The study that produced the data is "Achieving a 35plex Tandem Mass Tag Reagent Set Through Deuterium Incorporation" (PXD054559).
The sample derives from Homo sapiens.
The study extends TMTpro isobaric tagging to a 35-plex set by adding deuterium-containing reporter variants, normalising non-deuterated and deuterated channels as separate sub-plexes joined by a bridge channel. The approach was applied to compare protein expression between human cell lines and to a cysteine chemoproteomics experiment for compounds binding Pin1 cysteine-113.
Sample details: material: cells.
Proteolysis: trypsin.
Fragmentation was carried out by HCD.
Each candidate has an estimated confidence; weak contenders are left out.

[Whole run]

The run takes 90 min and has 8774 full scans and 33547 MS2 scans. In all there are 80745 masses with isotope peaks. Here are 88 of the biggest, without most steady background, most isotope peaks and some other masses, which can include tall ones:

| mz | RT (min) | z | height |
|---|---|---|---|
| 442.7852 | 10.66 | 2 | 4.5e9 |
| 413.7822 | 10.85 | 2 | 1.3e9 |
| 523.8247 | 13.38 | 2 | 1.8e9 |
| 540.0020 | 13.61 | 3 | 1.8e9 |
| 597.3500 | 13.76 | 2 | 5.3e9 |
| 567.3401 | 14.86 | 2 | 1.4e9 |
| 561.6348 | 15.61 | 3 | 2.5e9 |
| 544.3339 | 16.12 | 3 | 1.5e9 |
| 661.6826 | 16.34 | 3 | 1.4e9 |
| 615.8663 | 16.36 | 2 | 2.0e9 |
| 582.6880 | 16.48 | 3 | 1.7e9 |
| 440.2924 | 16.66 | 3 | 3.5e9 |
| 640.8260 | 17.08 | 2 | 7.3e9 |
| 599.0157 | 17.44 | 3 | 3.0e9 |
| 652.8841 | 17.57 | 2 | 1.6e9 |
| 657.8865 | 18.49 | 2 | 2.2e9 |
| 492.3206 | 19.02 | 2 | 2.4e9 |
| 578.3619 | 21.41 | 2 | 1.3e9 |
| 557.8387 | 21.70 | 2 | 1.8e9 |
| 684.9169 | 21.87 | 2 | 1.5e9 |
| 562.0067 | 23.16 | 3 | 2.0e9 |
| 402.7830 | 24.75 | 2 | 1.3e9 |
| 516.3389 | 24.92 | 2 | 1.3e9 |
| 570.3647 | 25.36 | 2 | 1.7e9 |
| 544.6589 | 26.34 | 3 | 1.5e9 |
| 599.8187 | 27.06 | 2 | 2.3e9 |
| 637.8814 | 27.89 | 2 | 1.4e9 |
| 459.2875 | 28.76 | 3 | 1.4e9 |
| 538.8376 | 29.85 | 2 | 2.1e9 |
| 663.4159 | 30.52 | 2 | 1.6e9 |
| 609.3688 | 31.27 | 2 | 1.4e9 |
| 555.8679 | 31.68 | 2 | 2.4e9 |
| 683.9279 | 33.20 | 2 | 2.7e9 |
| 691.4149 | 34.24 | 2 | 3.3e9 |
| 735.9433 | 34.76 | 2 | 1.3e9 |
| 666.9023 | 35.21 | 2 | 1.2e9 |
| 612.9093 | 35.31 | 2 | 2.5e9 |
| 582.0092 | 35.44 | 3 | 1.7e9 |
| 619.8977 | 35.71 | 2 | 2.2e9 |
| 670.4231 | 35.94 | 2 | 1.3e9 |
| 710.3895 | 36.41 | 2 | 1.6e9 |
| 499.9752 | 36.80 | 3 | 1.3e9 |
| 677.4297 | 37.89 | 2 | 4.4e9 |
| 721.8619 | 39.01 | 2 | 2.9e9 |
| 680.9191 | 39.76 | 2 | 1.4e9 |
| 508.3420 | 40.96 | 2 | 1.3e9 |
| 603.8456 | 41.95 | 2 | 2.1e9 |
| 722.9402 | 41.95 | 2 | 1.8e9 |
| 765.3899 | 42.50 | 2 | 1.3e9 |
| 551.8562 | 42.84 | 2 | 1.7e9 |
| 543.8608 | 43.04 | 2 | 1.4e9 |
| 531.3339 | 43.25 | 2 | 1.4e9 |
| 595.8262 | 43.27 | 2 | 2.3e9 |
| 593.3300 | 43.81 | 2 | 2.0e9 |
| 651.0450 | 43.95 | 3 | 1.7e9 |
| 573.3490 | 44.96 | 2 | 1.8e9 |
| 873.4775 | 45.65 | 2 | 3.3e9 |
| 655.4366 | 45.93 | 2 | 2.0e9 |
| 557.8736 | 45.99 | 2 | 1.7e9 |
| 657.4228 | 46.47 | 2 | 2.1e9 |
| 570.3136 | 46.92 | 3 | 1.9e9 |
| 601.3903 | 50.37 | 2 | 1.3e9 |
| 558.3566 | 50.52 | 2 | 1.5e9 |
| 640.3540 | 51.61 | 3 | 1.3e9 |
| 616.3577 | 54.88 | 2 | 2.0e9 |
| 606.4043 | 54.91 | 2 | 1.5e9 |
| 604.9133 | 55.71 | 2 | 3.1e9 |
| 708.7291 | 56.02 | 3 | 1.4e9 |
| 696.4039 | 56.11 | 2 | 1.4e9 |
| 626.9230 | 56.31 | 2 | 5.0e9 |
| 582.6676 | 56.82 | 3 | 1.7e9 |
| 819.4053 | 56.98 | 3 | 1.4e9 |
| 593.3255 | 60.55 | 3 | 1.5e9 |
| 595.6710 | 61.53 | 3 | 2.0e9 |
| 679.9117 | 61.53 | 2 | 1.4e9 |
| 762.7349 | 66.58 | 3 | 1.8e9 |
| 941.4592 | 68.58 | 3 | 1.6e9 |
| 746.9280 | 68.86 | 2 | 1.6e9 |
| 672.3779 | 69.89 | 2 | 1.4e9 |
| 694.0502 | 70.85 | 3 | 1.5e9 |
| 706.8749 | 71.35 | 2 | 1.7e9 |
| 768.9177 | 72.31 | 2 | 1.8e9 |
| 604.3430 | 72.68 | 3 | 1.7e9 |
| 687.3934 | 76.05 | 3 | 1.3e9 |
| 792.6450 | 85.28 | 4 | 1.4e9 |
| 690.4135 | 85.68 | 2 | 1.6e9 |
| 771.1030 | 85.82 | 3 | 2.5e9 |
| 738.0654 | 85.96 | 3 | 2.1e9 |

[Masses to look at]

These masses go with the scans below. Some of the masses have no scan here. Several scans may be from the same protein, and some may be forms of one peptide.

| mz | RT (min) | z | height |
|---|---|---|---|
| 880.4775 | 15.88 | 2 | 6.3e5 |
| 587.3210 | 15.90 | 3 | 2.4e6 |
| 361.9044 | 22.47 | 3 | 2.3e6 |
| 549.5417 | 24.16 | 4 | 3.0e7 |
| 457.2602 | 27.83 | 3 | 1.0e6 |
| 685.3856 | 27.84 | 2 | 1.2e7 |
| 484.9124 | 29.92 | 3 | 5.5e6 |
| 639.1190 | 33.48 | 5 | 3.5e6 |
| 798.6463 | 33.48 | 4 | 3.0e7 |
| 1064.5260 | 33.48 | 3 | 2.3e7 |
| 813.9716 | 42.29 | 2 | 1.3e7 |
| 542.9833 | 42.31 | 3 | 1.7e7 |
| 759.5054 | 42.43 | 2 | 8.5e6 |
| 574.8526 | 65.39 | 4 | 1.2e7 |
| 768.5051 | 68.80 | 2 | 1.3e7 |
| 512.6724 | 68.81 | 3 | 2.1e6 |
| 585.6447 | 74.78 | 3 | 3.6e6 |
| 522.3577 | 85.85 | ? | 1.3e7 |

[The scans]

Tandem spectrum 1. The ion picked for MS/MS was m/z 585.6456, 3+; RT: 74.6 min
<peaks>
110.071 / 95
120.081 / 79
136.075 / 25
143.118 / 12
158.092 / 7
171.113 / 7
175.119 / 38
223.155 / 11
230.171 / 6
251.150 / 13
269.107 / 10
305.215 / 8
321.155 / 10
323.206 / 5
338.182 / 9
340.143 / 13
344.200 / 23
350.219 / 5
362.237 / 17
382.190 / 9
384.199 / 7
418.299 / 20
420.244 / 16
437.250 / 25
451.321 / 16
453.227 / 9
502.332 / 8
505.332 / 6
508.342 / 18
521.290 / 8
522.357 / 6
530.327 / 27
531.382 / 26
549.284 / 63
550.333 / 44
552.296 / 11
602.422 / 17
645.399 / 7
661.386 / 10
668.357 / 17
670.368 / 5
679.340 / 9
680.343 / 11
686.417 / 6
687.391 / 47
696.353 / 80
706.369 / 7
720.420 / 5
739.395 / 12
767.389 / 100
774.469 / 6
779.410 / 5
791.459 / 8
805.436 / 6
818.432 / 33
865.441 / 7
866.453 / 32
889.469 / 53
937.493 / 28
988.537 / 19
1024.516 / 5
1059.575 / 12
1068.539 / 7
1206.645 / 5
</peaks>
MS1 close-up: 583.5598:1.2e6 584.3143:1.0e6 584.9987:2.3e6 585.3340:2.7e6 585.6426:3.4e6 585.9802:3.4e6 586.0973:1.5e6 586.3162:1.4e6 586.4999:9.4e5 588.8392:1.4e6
Ranking:
* [TMTpro]-DEFAVAMHLVYR (99%)
Protein: Epidermal growth factor receptor substrate 15-like 1 (EPS15L1, Q9UBC2)
Assigned peaks: b4 at 767.389, Imm-H at 110.071, b3 at 696.353, Imm-F at 120.081, b2 at 549.284, y7 at 889.469, y5 at 687.391, y4 at 550.333, y1 at 175.119, y6 at 818.432, b5 at 866.453, b6 at 937.493, y3 at 437.250, Imm-Y at 136.075, y5^2+ at 344.200, y8 at 988.537, b1 at 420.244, int. HL at 251.150, int. AMH at 340.143, y9 at 1059.575, a4 at 739.395, int. AV-28 at 143.118, int. HL-28 at 223.155, y2-17 at 321.155, int. MH at 269.107, y2 at 338.182, int. MHL at 382.190, int. AMHL at 453.227, intact tag at 305.215, a2 at 521.290, int. AV at 171.113, b7 at 1068.539, y1-17 at 158.092, int. HLV at 350.219, y5-17 at 670.368, y10 at 1206.645

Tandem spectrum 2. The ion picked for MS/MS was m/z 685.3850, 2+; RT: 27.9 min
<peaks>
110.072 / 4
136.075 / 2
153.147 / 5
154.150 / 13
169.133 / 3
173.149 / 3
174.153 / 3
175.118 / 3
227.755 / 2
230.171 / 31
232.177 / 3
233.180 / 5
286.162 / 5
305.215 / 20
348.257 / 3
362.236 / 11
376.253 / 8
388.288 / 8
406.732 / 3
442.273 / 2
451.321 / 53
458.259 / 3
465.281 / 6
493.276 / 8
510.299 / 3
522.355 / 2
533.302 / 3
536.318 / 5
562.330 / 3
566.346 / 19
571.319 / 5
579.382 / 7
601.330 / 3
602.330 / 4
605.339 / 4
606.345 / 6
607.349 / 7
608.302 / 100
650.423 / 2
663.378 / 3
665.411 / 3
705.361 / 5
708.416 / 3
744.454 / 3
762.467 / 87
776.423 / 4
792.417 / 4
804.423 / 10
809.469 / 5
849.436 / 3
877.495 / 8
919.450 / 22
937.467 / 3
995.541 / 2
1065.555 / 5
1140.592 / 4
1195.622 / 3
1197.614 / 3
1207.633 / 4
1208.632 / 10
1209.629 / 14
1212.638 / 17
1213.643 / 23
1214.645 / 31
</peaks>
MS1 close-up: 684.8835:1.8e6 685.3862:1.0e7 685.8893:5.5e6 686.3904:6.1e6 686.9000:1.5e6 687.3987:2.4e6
Ranking:
* [TMTpro]-GMDPVDK[TMTpro] (99%)
Protein: Exportin-T (XPOT, O43592)
Assigned peaks: b3 at 608.302, y4 at 762.467, y1 at 451.321, b6 at 919.450, intact tag at 305.215, y2 at 566.346, b1 at 362.236, b5 at 804.423, b2 at 493.276, y5 at 877.495, a2 at 465.281, b4 at 705.361, y3 at 665.411, y4-18 at 744.454

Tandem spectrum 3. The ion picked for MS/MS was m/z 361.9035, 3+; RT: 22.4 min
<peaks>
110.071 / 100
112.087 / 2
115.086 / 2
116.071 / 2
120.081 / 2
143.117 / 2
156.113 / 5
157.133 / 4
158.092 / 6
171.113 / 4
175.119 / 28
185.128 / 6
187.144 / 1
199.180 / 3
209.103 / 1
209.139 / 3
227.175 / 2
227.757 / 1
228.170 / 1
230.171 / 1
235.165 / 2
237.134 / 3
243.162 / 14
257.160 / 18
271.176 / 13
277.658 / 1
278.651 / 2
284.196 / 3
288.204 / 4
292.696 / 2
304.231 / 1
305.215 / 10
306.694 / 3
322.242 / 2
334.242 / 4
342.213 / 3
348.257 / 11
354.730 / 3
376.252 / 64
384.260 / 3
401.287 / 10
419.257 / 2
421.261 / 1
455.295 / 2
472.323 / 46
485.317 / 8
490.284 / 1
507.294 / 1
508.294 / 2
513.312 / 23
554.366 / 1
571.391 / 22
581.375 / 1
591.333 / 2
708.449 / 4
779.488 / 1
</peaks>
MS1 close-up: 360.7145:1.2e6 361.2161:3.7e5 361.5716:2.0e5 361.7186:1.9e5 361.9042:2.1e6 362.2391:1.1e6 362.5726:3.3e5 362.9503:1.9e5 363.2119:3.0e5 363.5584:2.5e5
Ranking:
* [TMTpro]-AHVALLR (99%)
Protein: Glycerol-3-phosphate acyltransferase 2, mitochondrial (GPAT2, Q6NUI2)
Assigned peaks: Imm-H at 110.071, b1 at 376.252, y4 at 472.323, y1 at 175.119, b2 at 513.312, y5 at 571.391, b2^2+ at 257.160, y2-17 at 271.176, a1 at 348.257, y3 at 401.287, intact tag at 305.215, a2 at 485.317, y1-17 at 158.092, int. AL at 185.128, y2 at 288.204, int. AL-28 at 157.133, y6 at 708.449, int. VA at 171.113, int. VAL at 284.196, int. HV-28 at 209.139, y6^2+ at 354.730, y3-17 at 384.260, int. LL-28 at 199.180, b3^2+ at 306.694, int. HV at 237.134, b4^2+ at 342.213, int. LL at 227.175, b6^2+ at 455.295, int. VA-28 at 143.117, Imm-R-17 at 112.087, y5-17 at 554.366

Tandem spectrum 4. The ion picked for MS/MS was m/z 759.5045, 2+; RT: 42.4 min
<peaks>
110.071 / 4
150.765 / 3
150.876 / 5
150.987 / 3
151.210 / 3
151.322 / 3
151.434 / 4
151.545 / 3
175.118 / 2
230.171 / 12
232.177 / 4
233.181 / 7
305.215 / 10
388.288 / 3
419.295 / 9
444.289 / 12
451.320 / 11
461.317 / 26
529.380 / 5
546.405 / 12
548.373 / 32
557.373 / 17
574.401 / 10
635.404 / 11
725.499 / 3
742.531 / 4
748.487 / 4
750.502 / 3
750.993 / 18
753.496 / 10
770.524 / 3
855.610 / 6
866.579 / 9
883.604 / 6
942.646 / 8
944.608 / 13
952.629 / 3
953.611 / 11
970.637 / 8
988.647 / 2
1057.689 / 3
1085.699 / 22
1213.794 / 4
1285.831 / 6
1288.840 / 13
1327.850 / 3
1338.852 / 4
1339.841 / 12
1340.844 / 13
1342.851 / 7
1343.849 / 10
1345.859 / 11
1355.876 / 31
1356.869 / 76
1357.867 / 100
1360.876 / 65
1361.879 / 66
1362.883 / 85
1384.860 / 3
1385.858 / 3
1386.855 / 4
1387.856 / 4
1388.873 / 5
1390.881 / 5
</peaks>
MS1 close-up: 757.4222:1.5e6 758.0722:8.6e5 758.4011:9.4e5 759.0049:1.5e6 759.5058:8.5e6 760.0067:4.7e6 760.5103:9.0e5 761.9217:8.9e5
Ranking:
* [TMTpro]-RIPVLSPK[TMTpro] (99%)
Protein: Zinc finger CCCH domain-containing protein 14 (ZC3H14, Q6PJT7)
Assigned peaks: y2 at 548.373, b1 at 461.317, precursor-17^2+ at 750.993, b2-17 at 557.373, y6 at 944.608, a2 at 546.405, y1 at 451.320, b6-17 at 953.611, y3 at 635.404, b4-17 at 753.496, intact tag at 305.215, b2 at 574.401, b5-17 at 866.579, a6 at 942.646, b6 at 970.637, b5 at 883.604, a5 at 855.610, y4 at 748.487, a4 at 742.531, b4 at 770.524, y7 at 1057.689, b6-18 at 952.629, precursor-18^2+ at 750.502

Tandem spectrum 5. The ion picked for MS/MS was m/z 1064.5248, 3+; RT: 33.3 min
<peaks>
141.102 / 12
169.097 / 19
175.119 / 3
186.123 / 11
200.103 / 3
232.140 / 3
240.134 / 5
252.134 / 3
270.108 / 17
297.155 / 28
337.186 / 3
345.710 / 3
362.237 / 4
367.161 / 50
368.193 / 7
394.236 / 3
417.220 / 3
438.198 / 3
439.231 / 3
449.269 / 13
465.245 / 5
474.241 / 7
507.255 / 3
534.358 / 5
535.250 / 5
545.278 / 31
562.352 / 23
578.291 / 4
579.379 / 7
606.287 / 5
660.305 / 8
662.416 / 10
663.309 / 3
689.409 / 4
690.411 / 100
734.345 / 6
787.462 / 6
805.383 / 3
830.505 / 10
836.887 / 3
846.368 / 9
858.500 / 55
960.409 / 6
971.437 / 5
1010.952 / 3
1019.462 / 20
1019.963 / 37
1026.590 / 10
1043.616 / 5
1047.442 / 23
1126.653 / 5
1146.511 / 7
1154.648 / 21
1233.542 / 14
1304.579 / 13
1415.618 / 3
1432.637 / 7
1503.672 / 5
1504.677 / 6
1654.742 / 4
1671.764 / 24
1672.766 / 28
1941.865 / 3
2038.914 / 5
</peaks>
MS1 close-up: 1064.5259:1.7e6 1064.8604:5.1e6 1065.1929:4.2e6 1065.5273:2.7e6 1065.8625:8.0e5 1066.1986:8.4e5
Ranking:
* [TMTpro]-GSLQPAPAQPPGDPAAQASVSNGEDAGGGAGR (99%)
Protein: Ubiquitin domain-containing protein UBFD1 (UBFD1, O14562)
Assigned peaks: b4 at 690.411, b6 at 858.500, int. PPGD at 367.161, y23^2+ M+1 at 1019.963, y7 at 545.278, int. QPA at 297.155, y19 M+1 at 1672.766, y19 at 1671.764, y12 at 1047.442, b3 at 562.352, b9 at 1154.648, y23^2+ at 1019.462, int. PA at 169.097, int. PGD at 270.108, y14 at 1233.542, y15 at 1304.579, b2 at 449.269, int. PA-28 at 141.102, a6 at 830.505, b8 at 1026.590, a4 at 662.416, y10 at 846.368, y8 at 660.305, int. APAQ at 368.193, y13 at 1146.511, y6 at 474.241, y16 at 1432.637, y17 M+1 at 1504.677, y11 at 960.409, b5 at 787.462, int. APA at 240.134, a3 at 534.358, a9 at 1126.653, y17 at 1503.672, int. PAPAQ at 465.245, int. PPGDPA at 535.250, y19-17 at 1654.742, b1 at 362.237, y2 at 232.140, y1 at 175.119, int. PAPA at 337.186, y23-17^2+ at 1010.952, int. PGDPA at 438.198, int. PAAQA at 439.231, y16-17 at 1415.618, int. PPG at 252.134, int. AQ at 200.103, y5 at 417.220

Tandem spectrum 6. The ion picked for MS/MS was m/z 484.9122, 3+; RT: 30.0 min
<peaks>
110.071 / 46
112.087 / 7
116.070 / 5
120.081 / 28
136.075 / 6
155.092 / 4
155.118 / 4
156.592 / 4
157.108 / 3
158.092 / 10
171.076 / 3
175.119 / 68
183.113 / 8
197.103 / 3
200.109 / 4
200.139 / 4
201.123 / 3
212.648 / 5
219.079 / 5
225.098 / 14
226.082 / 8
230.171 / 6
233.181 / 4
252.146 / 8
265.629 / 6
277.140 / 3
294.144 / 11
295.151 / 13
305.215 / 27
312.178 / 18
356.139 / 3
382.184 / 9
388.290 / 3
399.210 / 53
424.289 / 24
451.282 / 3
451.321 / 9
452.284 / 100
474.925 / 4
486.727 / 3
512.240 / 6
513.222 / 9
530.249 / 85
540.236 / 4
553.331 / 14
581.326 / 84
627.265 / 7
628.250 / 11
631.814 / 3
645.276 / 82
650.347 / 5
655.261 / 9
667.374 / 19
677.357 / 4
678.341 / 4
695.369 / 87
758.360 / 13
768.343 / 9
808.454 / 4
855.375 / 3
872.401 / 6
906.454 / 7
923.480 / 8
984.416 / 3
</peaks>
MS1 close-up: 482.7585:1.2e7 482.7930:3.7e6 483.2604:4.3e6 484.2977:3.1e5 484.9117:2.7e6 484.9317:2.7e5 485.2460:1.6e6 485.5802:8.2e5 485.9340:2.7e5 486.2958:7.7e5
Ranking:
* [TMTpro]-FENLDMSHR (99%)
Protein: RNA-binding protein 15 (RBM15, Q96T37)
Assigned peaks: b1 at 452.284, b3 at 695.369, y4 at 530.249, b2 at 581.326, y5 at 645.276, y1 at 175.119, y3 at 399.210, Imm-H at 110.071, Imm-F at 120.081, intact tag at 305.215, a1 at 424.289, a3 at 667.374, y2 at 312.178, a2 at 553.331, int. SH at 225.098, y2-17 at 295.151, y6 at 758.360, y5-17 at 628.250, y1-17 at 158.092, y4-17 at 513.222, y3-17 at 382.184, b5 at 923.480, b5-17 at 906.454, y5-18 at 627.265, Imm-R-17 at 112.087, y7 at 872.401, y4^2+ at 265.629, y4-18 at 512.240, int. MS at 219.079, b3-17 at 678.341, y2^2+ at 156.592, b3-18 at 677.357, b4 at 808.454, y3^2+ at 200.109, int. MSH at 356.139, int. SH-28 at 197.103, y8-17 at 984.416, y1-18 at 157.108, y7-17 at 855.375

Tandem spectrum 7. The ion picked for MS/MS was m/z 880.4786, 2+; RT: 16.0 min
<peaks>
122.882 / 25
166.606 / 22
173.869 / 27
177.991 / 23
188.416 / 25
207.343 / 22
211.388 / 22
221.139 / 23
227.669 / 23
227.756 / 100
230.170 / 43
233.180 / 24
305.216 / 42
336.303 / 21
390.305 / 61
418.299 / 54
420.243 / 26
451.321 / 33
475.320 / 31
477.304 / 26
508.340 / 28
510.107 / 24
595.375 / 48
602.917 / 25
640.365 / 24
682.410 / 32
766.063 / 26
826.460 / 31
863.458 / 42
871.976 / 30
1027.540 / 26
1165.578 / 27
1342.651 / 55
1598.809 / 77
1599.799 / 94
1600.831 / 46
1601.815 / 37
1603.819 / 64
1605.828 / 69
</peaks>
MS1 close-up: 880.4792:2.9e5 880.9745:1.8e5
Ranking:
* [TMTpro]-LGGSGGSNGSSSGK[TMTpro] (99%)
Protein: RNA-binding protein 15 (RBM15, Q96T37)
Assigned peaks: a1 at 390.305, y13 at 1342.651, b1 at 418.299, y3 at 595.375, intact tag at 305.216, y1 at 451.321, y4 at 682.410, y6 at 826.460, b2 at 475.320, y2 at 508.340, b11 at 1165.578, y8 at 1027.540

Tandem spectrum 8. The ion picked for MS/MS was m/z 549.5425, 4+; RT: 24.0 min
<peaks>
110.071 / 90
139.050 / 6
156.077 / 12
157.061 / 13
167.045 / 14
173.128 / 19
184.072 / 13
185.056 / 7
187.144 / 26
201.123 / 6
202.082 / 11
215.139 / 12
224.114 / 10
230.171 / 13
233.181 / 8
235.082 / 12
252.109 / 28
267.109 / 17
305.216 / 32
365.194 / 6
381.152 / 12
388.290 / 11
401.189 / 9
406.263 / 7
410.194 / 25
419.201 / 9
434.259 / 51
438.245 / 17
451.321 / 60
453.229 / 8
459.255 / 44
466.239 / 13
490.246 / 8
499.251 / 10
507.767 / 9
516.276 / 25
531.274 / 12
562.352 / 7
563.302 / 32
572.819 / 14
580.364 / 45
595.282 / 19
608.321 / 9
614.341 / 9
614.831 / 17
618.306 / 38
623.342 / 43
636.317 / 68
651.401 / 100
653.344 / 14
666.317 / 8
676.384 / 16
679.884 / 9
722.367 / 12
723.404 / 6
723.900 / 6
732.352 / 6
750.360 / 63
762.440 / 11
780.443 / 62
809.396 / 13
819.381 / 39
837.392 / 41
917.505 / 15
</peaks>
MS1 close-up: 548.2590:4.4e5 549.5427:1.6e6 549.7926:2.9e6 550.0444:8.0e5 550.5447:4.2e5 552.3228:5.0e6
Ranking:
* [TMTpro]-EDSNSLTLNHEAEK[TMTpro] (99%)
Protein: Rab9 effector protein with kelch motifs (RABEPK, Q7Z6M1)
Assigned peaks: y3 at 651.401, Imm-H at 110.071, b3 at 636.317, b4 at 750.360, y4 at 780.443, y1 at 451.321, b1 at 434.259, y2 at 580.364, y5^2+ at 459.255, y8^2+ at 623.342, b5 at 837.392, b5-18 at 819.381, b3-18 at 618.306, intact tag at 305.216, int. NH at 252.109, int. LT-28 at 187.144, y6^2+ at 516.276, int. SL-28 at 173.128, y8-17^2+ at 614.831, int. HE at 267.109, y5 at 917.505, y7^2+ at 572.819, int. SN-18 at 184.072, int. TLNH at 466.239, a5 at 809.396, a4 at 722.367, b2-18 at 531.274, int. NHE at 381.152, int. LT at 215.139, y4-18 at 762.440, int. SN at 202.082, int. NH-28 at 224.114, y9^2+ at 679.884, y6-17^2+ at 507.767, a3 at 608.321, y8-18^2+ at 614.341, y2-18 at 562.352, a1 at 406.263, b4-18 at 732.352, int. SL at 201.123, y10^2+ M+1 at 723.900, y10^2+ at 723.404, int. LNH at 365.194

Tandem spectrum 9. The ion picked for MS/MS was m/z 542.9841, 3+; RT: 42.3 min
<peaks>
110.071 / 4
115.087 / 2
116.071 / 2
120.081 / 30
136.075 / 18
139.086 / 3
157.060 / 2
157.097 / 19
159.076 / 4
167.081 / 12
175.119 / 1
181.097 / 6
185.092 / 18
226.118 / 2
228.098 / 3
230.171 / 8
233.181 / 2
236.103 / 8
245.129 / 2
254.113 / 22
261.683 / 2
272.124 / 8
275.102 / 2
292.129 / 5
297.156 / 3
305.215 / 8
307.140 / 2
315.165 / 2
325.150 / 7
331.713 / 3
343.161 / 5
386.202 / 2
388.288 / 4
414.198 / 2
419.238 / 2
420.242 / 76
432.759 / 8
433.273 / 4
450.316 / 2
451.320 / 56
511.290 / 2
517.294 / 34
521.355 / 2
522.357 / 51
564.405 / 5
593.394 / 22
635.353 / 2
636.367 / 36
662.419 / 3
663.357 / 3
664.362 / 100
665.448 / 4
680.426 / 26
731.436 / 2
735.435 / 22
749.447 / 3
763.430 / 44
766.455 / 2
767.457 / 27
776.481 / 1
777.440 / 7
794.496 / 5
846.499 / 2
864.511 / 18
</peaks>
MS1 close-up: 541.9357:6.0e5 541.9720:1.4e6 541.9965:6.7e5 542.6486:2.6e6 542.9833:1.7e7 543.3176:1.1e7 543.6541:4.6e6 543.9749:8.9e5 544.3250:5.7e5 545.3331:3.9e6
Ranking:
* [TMTpro]-DPFVPSSAAK[TMTpro] (99%)
Protein: Epidermal growth factor receptor substrate 15-like 1 (EPS15L1, Q9UBC2)
Assigned peaks: b3 at 664.362, b1 at 420.242, y1 at 451.320, y2 at 522.357, b4 at 763.430, a3 at 636.367, b2 at 517.294, Imm-F at 120.081, y5 at 767.457, y4 at 680.426, a4 at 735.435, y3 at 593.394, int. PSS-18 at 254.113, int. PS-28 at 157.097, y6 at 864.511, int. PS at 185.092, int. PS-18 at 167.081, intact tag at 305.215, y6^2+ at 432.759, int. PSS at 272.124, int. PSSA at 343.161, int. SA at 159.076, y4-18 at 662.419, y5-18 at 749.447, y4-18^2+ at 331.713, y6-18 at 846.499, int. PF at 245.129, y2^2+ at 261.683, int. PSSAA at 414.198

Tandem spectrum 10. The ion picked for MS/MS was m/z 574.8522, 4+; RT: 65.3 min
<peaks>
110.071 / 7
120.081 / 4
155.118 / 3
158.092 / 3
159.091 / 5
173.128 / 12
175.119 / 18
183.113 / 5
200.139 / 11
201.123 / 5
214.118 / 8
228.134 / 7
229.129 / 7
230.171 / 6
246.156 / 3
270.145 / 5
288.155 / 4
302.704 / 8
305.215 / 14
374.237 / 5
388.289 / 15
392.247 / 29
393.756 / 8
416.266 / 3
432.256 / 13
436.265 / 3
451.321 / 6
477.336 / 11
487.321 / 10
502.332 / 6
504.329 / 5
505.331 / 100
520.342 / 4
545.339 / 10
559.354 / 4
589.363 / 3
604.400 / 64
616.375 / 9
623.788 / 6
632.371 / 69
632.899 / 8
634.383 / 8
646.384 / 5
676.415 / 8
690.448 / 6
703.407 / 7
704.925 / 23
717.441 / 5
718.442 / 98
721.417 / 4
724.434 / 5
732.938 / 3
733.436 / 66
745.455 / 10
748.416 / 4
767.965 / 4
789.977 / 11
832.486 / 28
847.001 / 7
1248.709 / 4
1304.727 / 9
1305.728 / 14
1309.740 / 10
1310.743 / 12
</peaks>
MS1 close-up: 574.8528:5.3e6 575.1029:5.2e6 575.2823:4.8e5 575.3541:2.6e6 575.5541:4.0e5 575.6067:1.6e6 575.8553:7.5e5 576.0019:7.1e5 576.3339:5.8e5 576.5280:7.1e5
Ranking:
* [TMTpro]-SLVNLGGSK[TMTpro]SISISVAR (99%)
Protein: Keratin, type II cytoskeletal 1 (KRT1, P04264) (or a close relative), a common contaminant
Assigned peaks: b2 at 505.331, b4 at 718.442, y6 at 632.371, y12^2+ at 733.436, b3 at 604.400, b1 at 392.247, y8 at 832.486, y11^2+ at 704.925, y1 at 175.119, intact tag at 305.215, y4 at 432.256, int. SI-28 at 173.128, a2 at 477.336, int. NL-28 at 200.139, y13^2+ at 789.977, b2-18 at 487.321, y5 at 545.339, y7 at 745.455, y10^2+ at 676.415, int. GGSK[TMTpro] at 634.383, y9^2+ at 632.899, int. VN at 214.118, int. NL at 228.134, y2-17 at 229.129, y14^2+ at 847.001, a4 at 690.448, int. SK[TMTpro]-18 at 502.332, int. SI at 201.123, int. SI-18 at 183.113, int. SIS-18 at 270.145, int. SK[TMTpro] at 520.342, int. SIS at 288.155, y2 at 246.156, y1-17 at 158.092

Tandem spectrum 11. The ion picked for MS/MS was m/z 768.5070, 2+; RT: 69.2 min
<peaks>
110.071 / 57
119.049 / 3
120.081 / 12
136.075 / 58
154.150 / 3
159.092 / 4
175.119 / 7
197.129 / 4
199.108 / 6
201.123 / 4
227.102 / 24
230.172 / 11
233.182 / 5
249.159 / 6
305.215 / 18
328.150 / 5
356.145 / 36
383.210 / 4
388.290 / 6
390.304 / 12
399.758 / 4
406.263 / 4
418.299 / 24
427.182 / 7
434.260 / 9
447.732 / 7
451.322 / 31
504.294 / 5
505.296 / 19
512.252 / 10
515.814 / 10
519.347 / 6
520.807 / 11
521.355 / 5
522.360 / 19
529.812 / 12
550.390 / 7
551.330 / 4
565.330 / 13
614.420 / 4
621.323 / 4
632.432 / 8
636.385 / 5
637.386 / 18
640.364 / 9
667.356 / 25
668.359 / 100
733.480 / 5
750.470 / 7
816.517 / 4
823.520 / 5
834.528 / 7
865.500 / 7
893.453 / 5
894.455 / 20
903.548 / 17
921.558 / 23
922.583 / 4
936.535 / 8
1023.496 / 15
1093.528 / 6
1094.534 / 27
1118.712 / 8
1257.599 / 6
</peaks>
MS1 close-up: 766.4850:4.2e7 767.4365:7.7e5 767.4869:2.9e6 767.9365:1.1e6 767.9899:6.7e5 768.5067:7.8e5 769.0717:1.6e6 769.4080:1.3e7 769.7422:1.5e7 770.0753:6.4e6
Ranking:
* [TMTpro]-LPVVSSVVK[TMTpro] (90%)
Protein: Zinc finger CCCH domain-containing protein 14 (ZC3H14, Q6PJT7)
Assigned peaks: y1 at 451.322, b1 at 418.299, intact tag at 305.215, a1 at 390.304, y8 at 1118.712, y3-17 at 632.432, y2 at 550.390, y5 at 823.520, b3 at 614.420, y6 at 922.583

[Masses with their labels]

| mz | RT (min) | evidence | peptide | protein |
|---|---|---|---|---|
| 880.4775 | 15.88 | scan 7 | [TMTpro]-LGGSGGSNGSSSGK[TMTpro] | RBM15 |
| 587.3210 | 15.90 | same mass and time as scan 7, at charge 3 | [TMTpro]-LGGSGGSNGSSSGK[TMTpro] | RBM15 |
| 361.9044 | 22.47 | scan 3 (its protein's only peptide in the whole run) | [TMTpro]-AHVALLR | GPAT2 (rests on one peptide) |
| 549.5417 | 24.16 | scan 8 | [TMTpro]-EDSNSLTLNHEAEK[TMTpro] | RABEPK |
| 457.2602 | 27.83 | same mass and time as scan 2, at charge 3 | [TMTpro]-GMDPVDK[TMTpro] | XPOT |
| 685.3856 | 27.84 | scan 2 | [TMTpro]-GMDPVDK[TMTpro] | XPOT |
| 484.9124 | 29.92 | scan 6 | [TMTpro]-FENLDMSHR | RBM15 |
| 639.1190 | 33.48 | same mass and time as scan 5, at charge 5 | [TMTpro]-GSLQPAPAQPPGDPAAQASVSNGEDAGGGAGR | UBFD1 |
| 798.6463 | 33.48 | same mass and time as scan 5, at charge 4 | [TMTpro]-GSLQPAPAQPPGDPAAQASVSNGEDAGGGAGR | UBFD1 |
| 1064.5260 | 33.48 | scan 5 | [TMTpro]-GSLQPAPAQPPGDPAAQASVSNGEDAGGGAGR | UBFD1 |
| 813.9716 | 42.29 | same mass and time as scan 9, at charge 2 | [TMTpro]-DPFVPSSAAK[TMTpro] | EPS15L1 |
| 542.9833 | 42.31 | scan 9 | [TMTpro]-DPFVPSSAAK[TMTpro] | EPS15L1 |
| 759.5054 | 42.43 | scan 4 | [TMTpro]-RIPVLSPK[TMTpro] | ZC3H14 |
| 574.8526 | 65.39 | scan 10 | [TMTpro]-SLVNLGGSK[TMTpro]SISISVAR | KRT1 (or a close relative), a contaminant |
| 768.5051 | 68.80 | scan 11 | [TMTpro]-LPVVSSVVK[TMTpro] | ZC3H14 |
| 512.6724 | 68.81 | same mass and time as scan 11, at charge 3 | [TMTpro]-LPVVSSVVK[TMTpro] | ZC3H14 |
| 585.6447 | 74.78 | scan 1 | [TMTpro]-DEFAVAMHLVYR | EPS15L1 |
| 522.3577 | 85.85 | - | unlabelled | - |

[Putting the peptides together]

- Scans 1 and 9: 2 peptides of Epidermal growth factor receptor substrate 15-like 1 (EPS15L1, Q9UBC2). These scans cover residues 182-193 and 839-848 of its 864 residues.
- Scans 4 and 11: 2 peptides of Zinc finger CCCH domain-containing protein 14 (ZC3H14, Q6PJT7). These scans cover residues 296-304 and 660-667 of its 736 residues.
- Scans 6 and 7: 2 peptides of RNA-binding protein 15 (RBM15, Q96T37). These scans cover residues 74-87 and 421-429 of its 977 residues.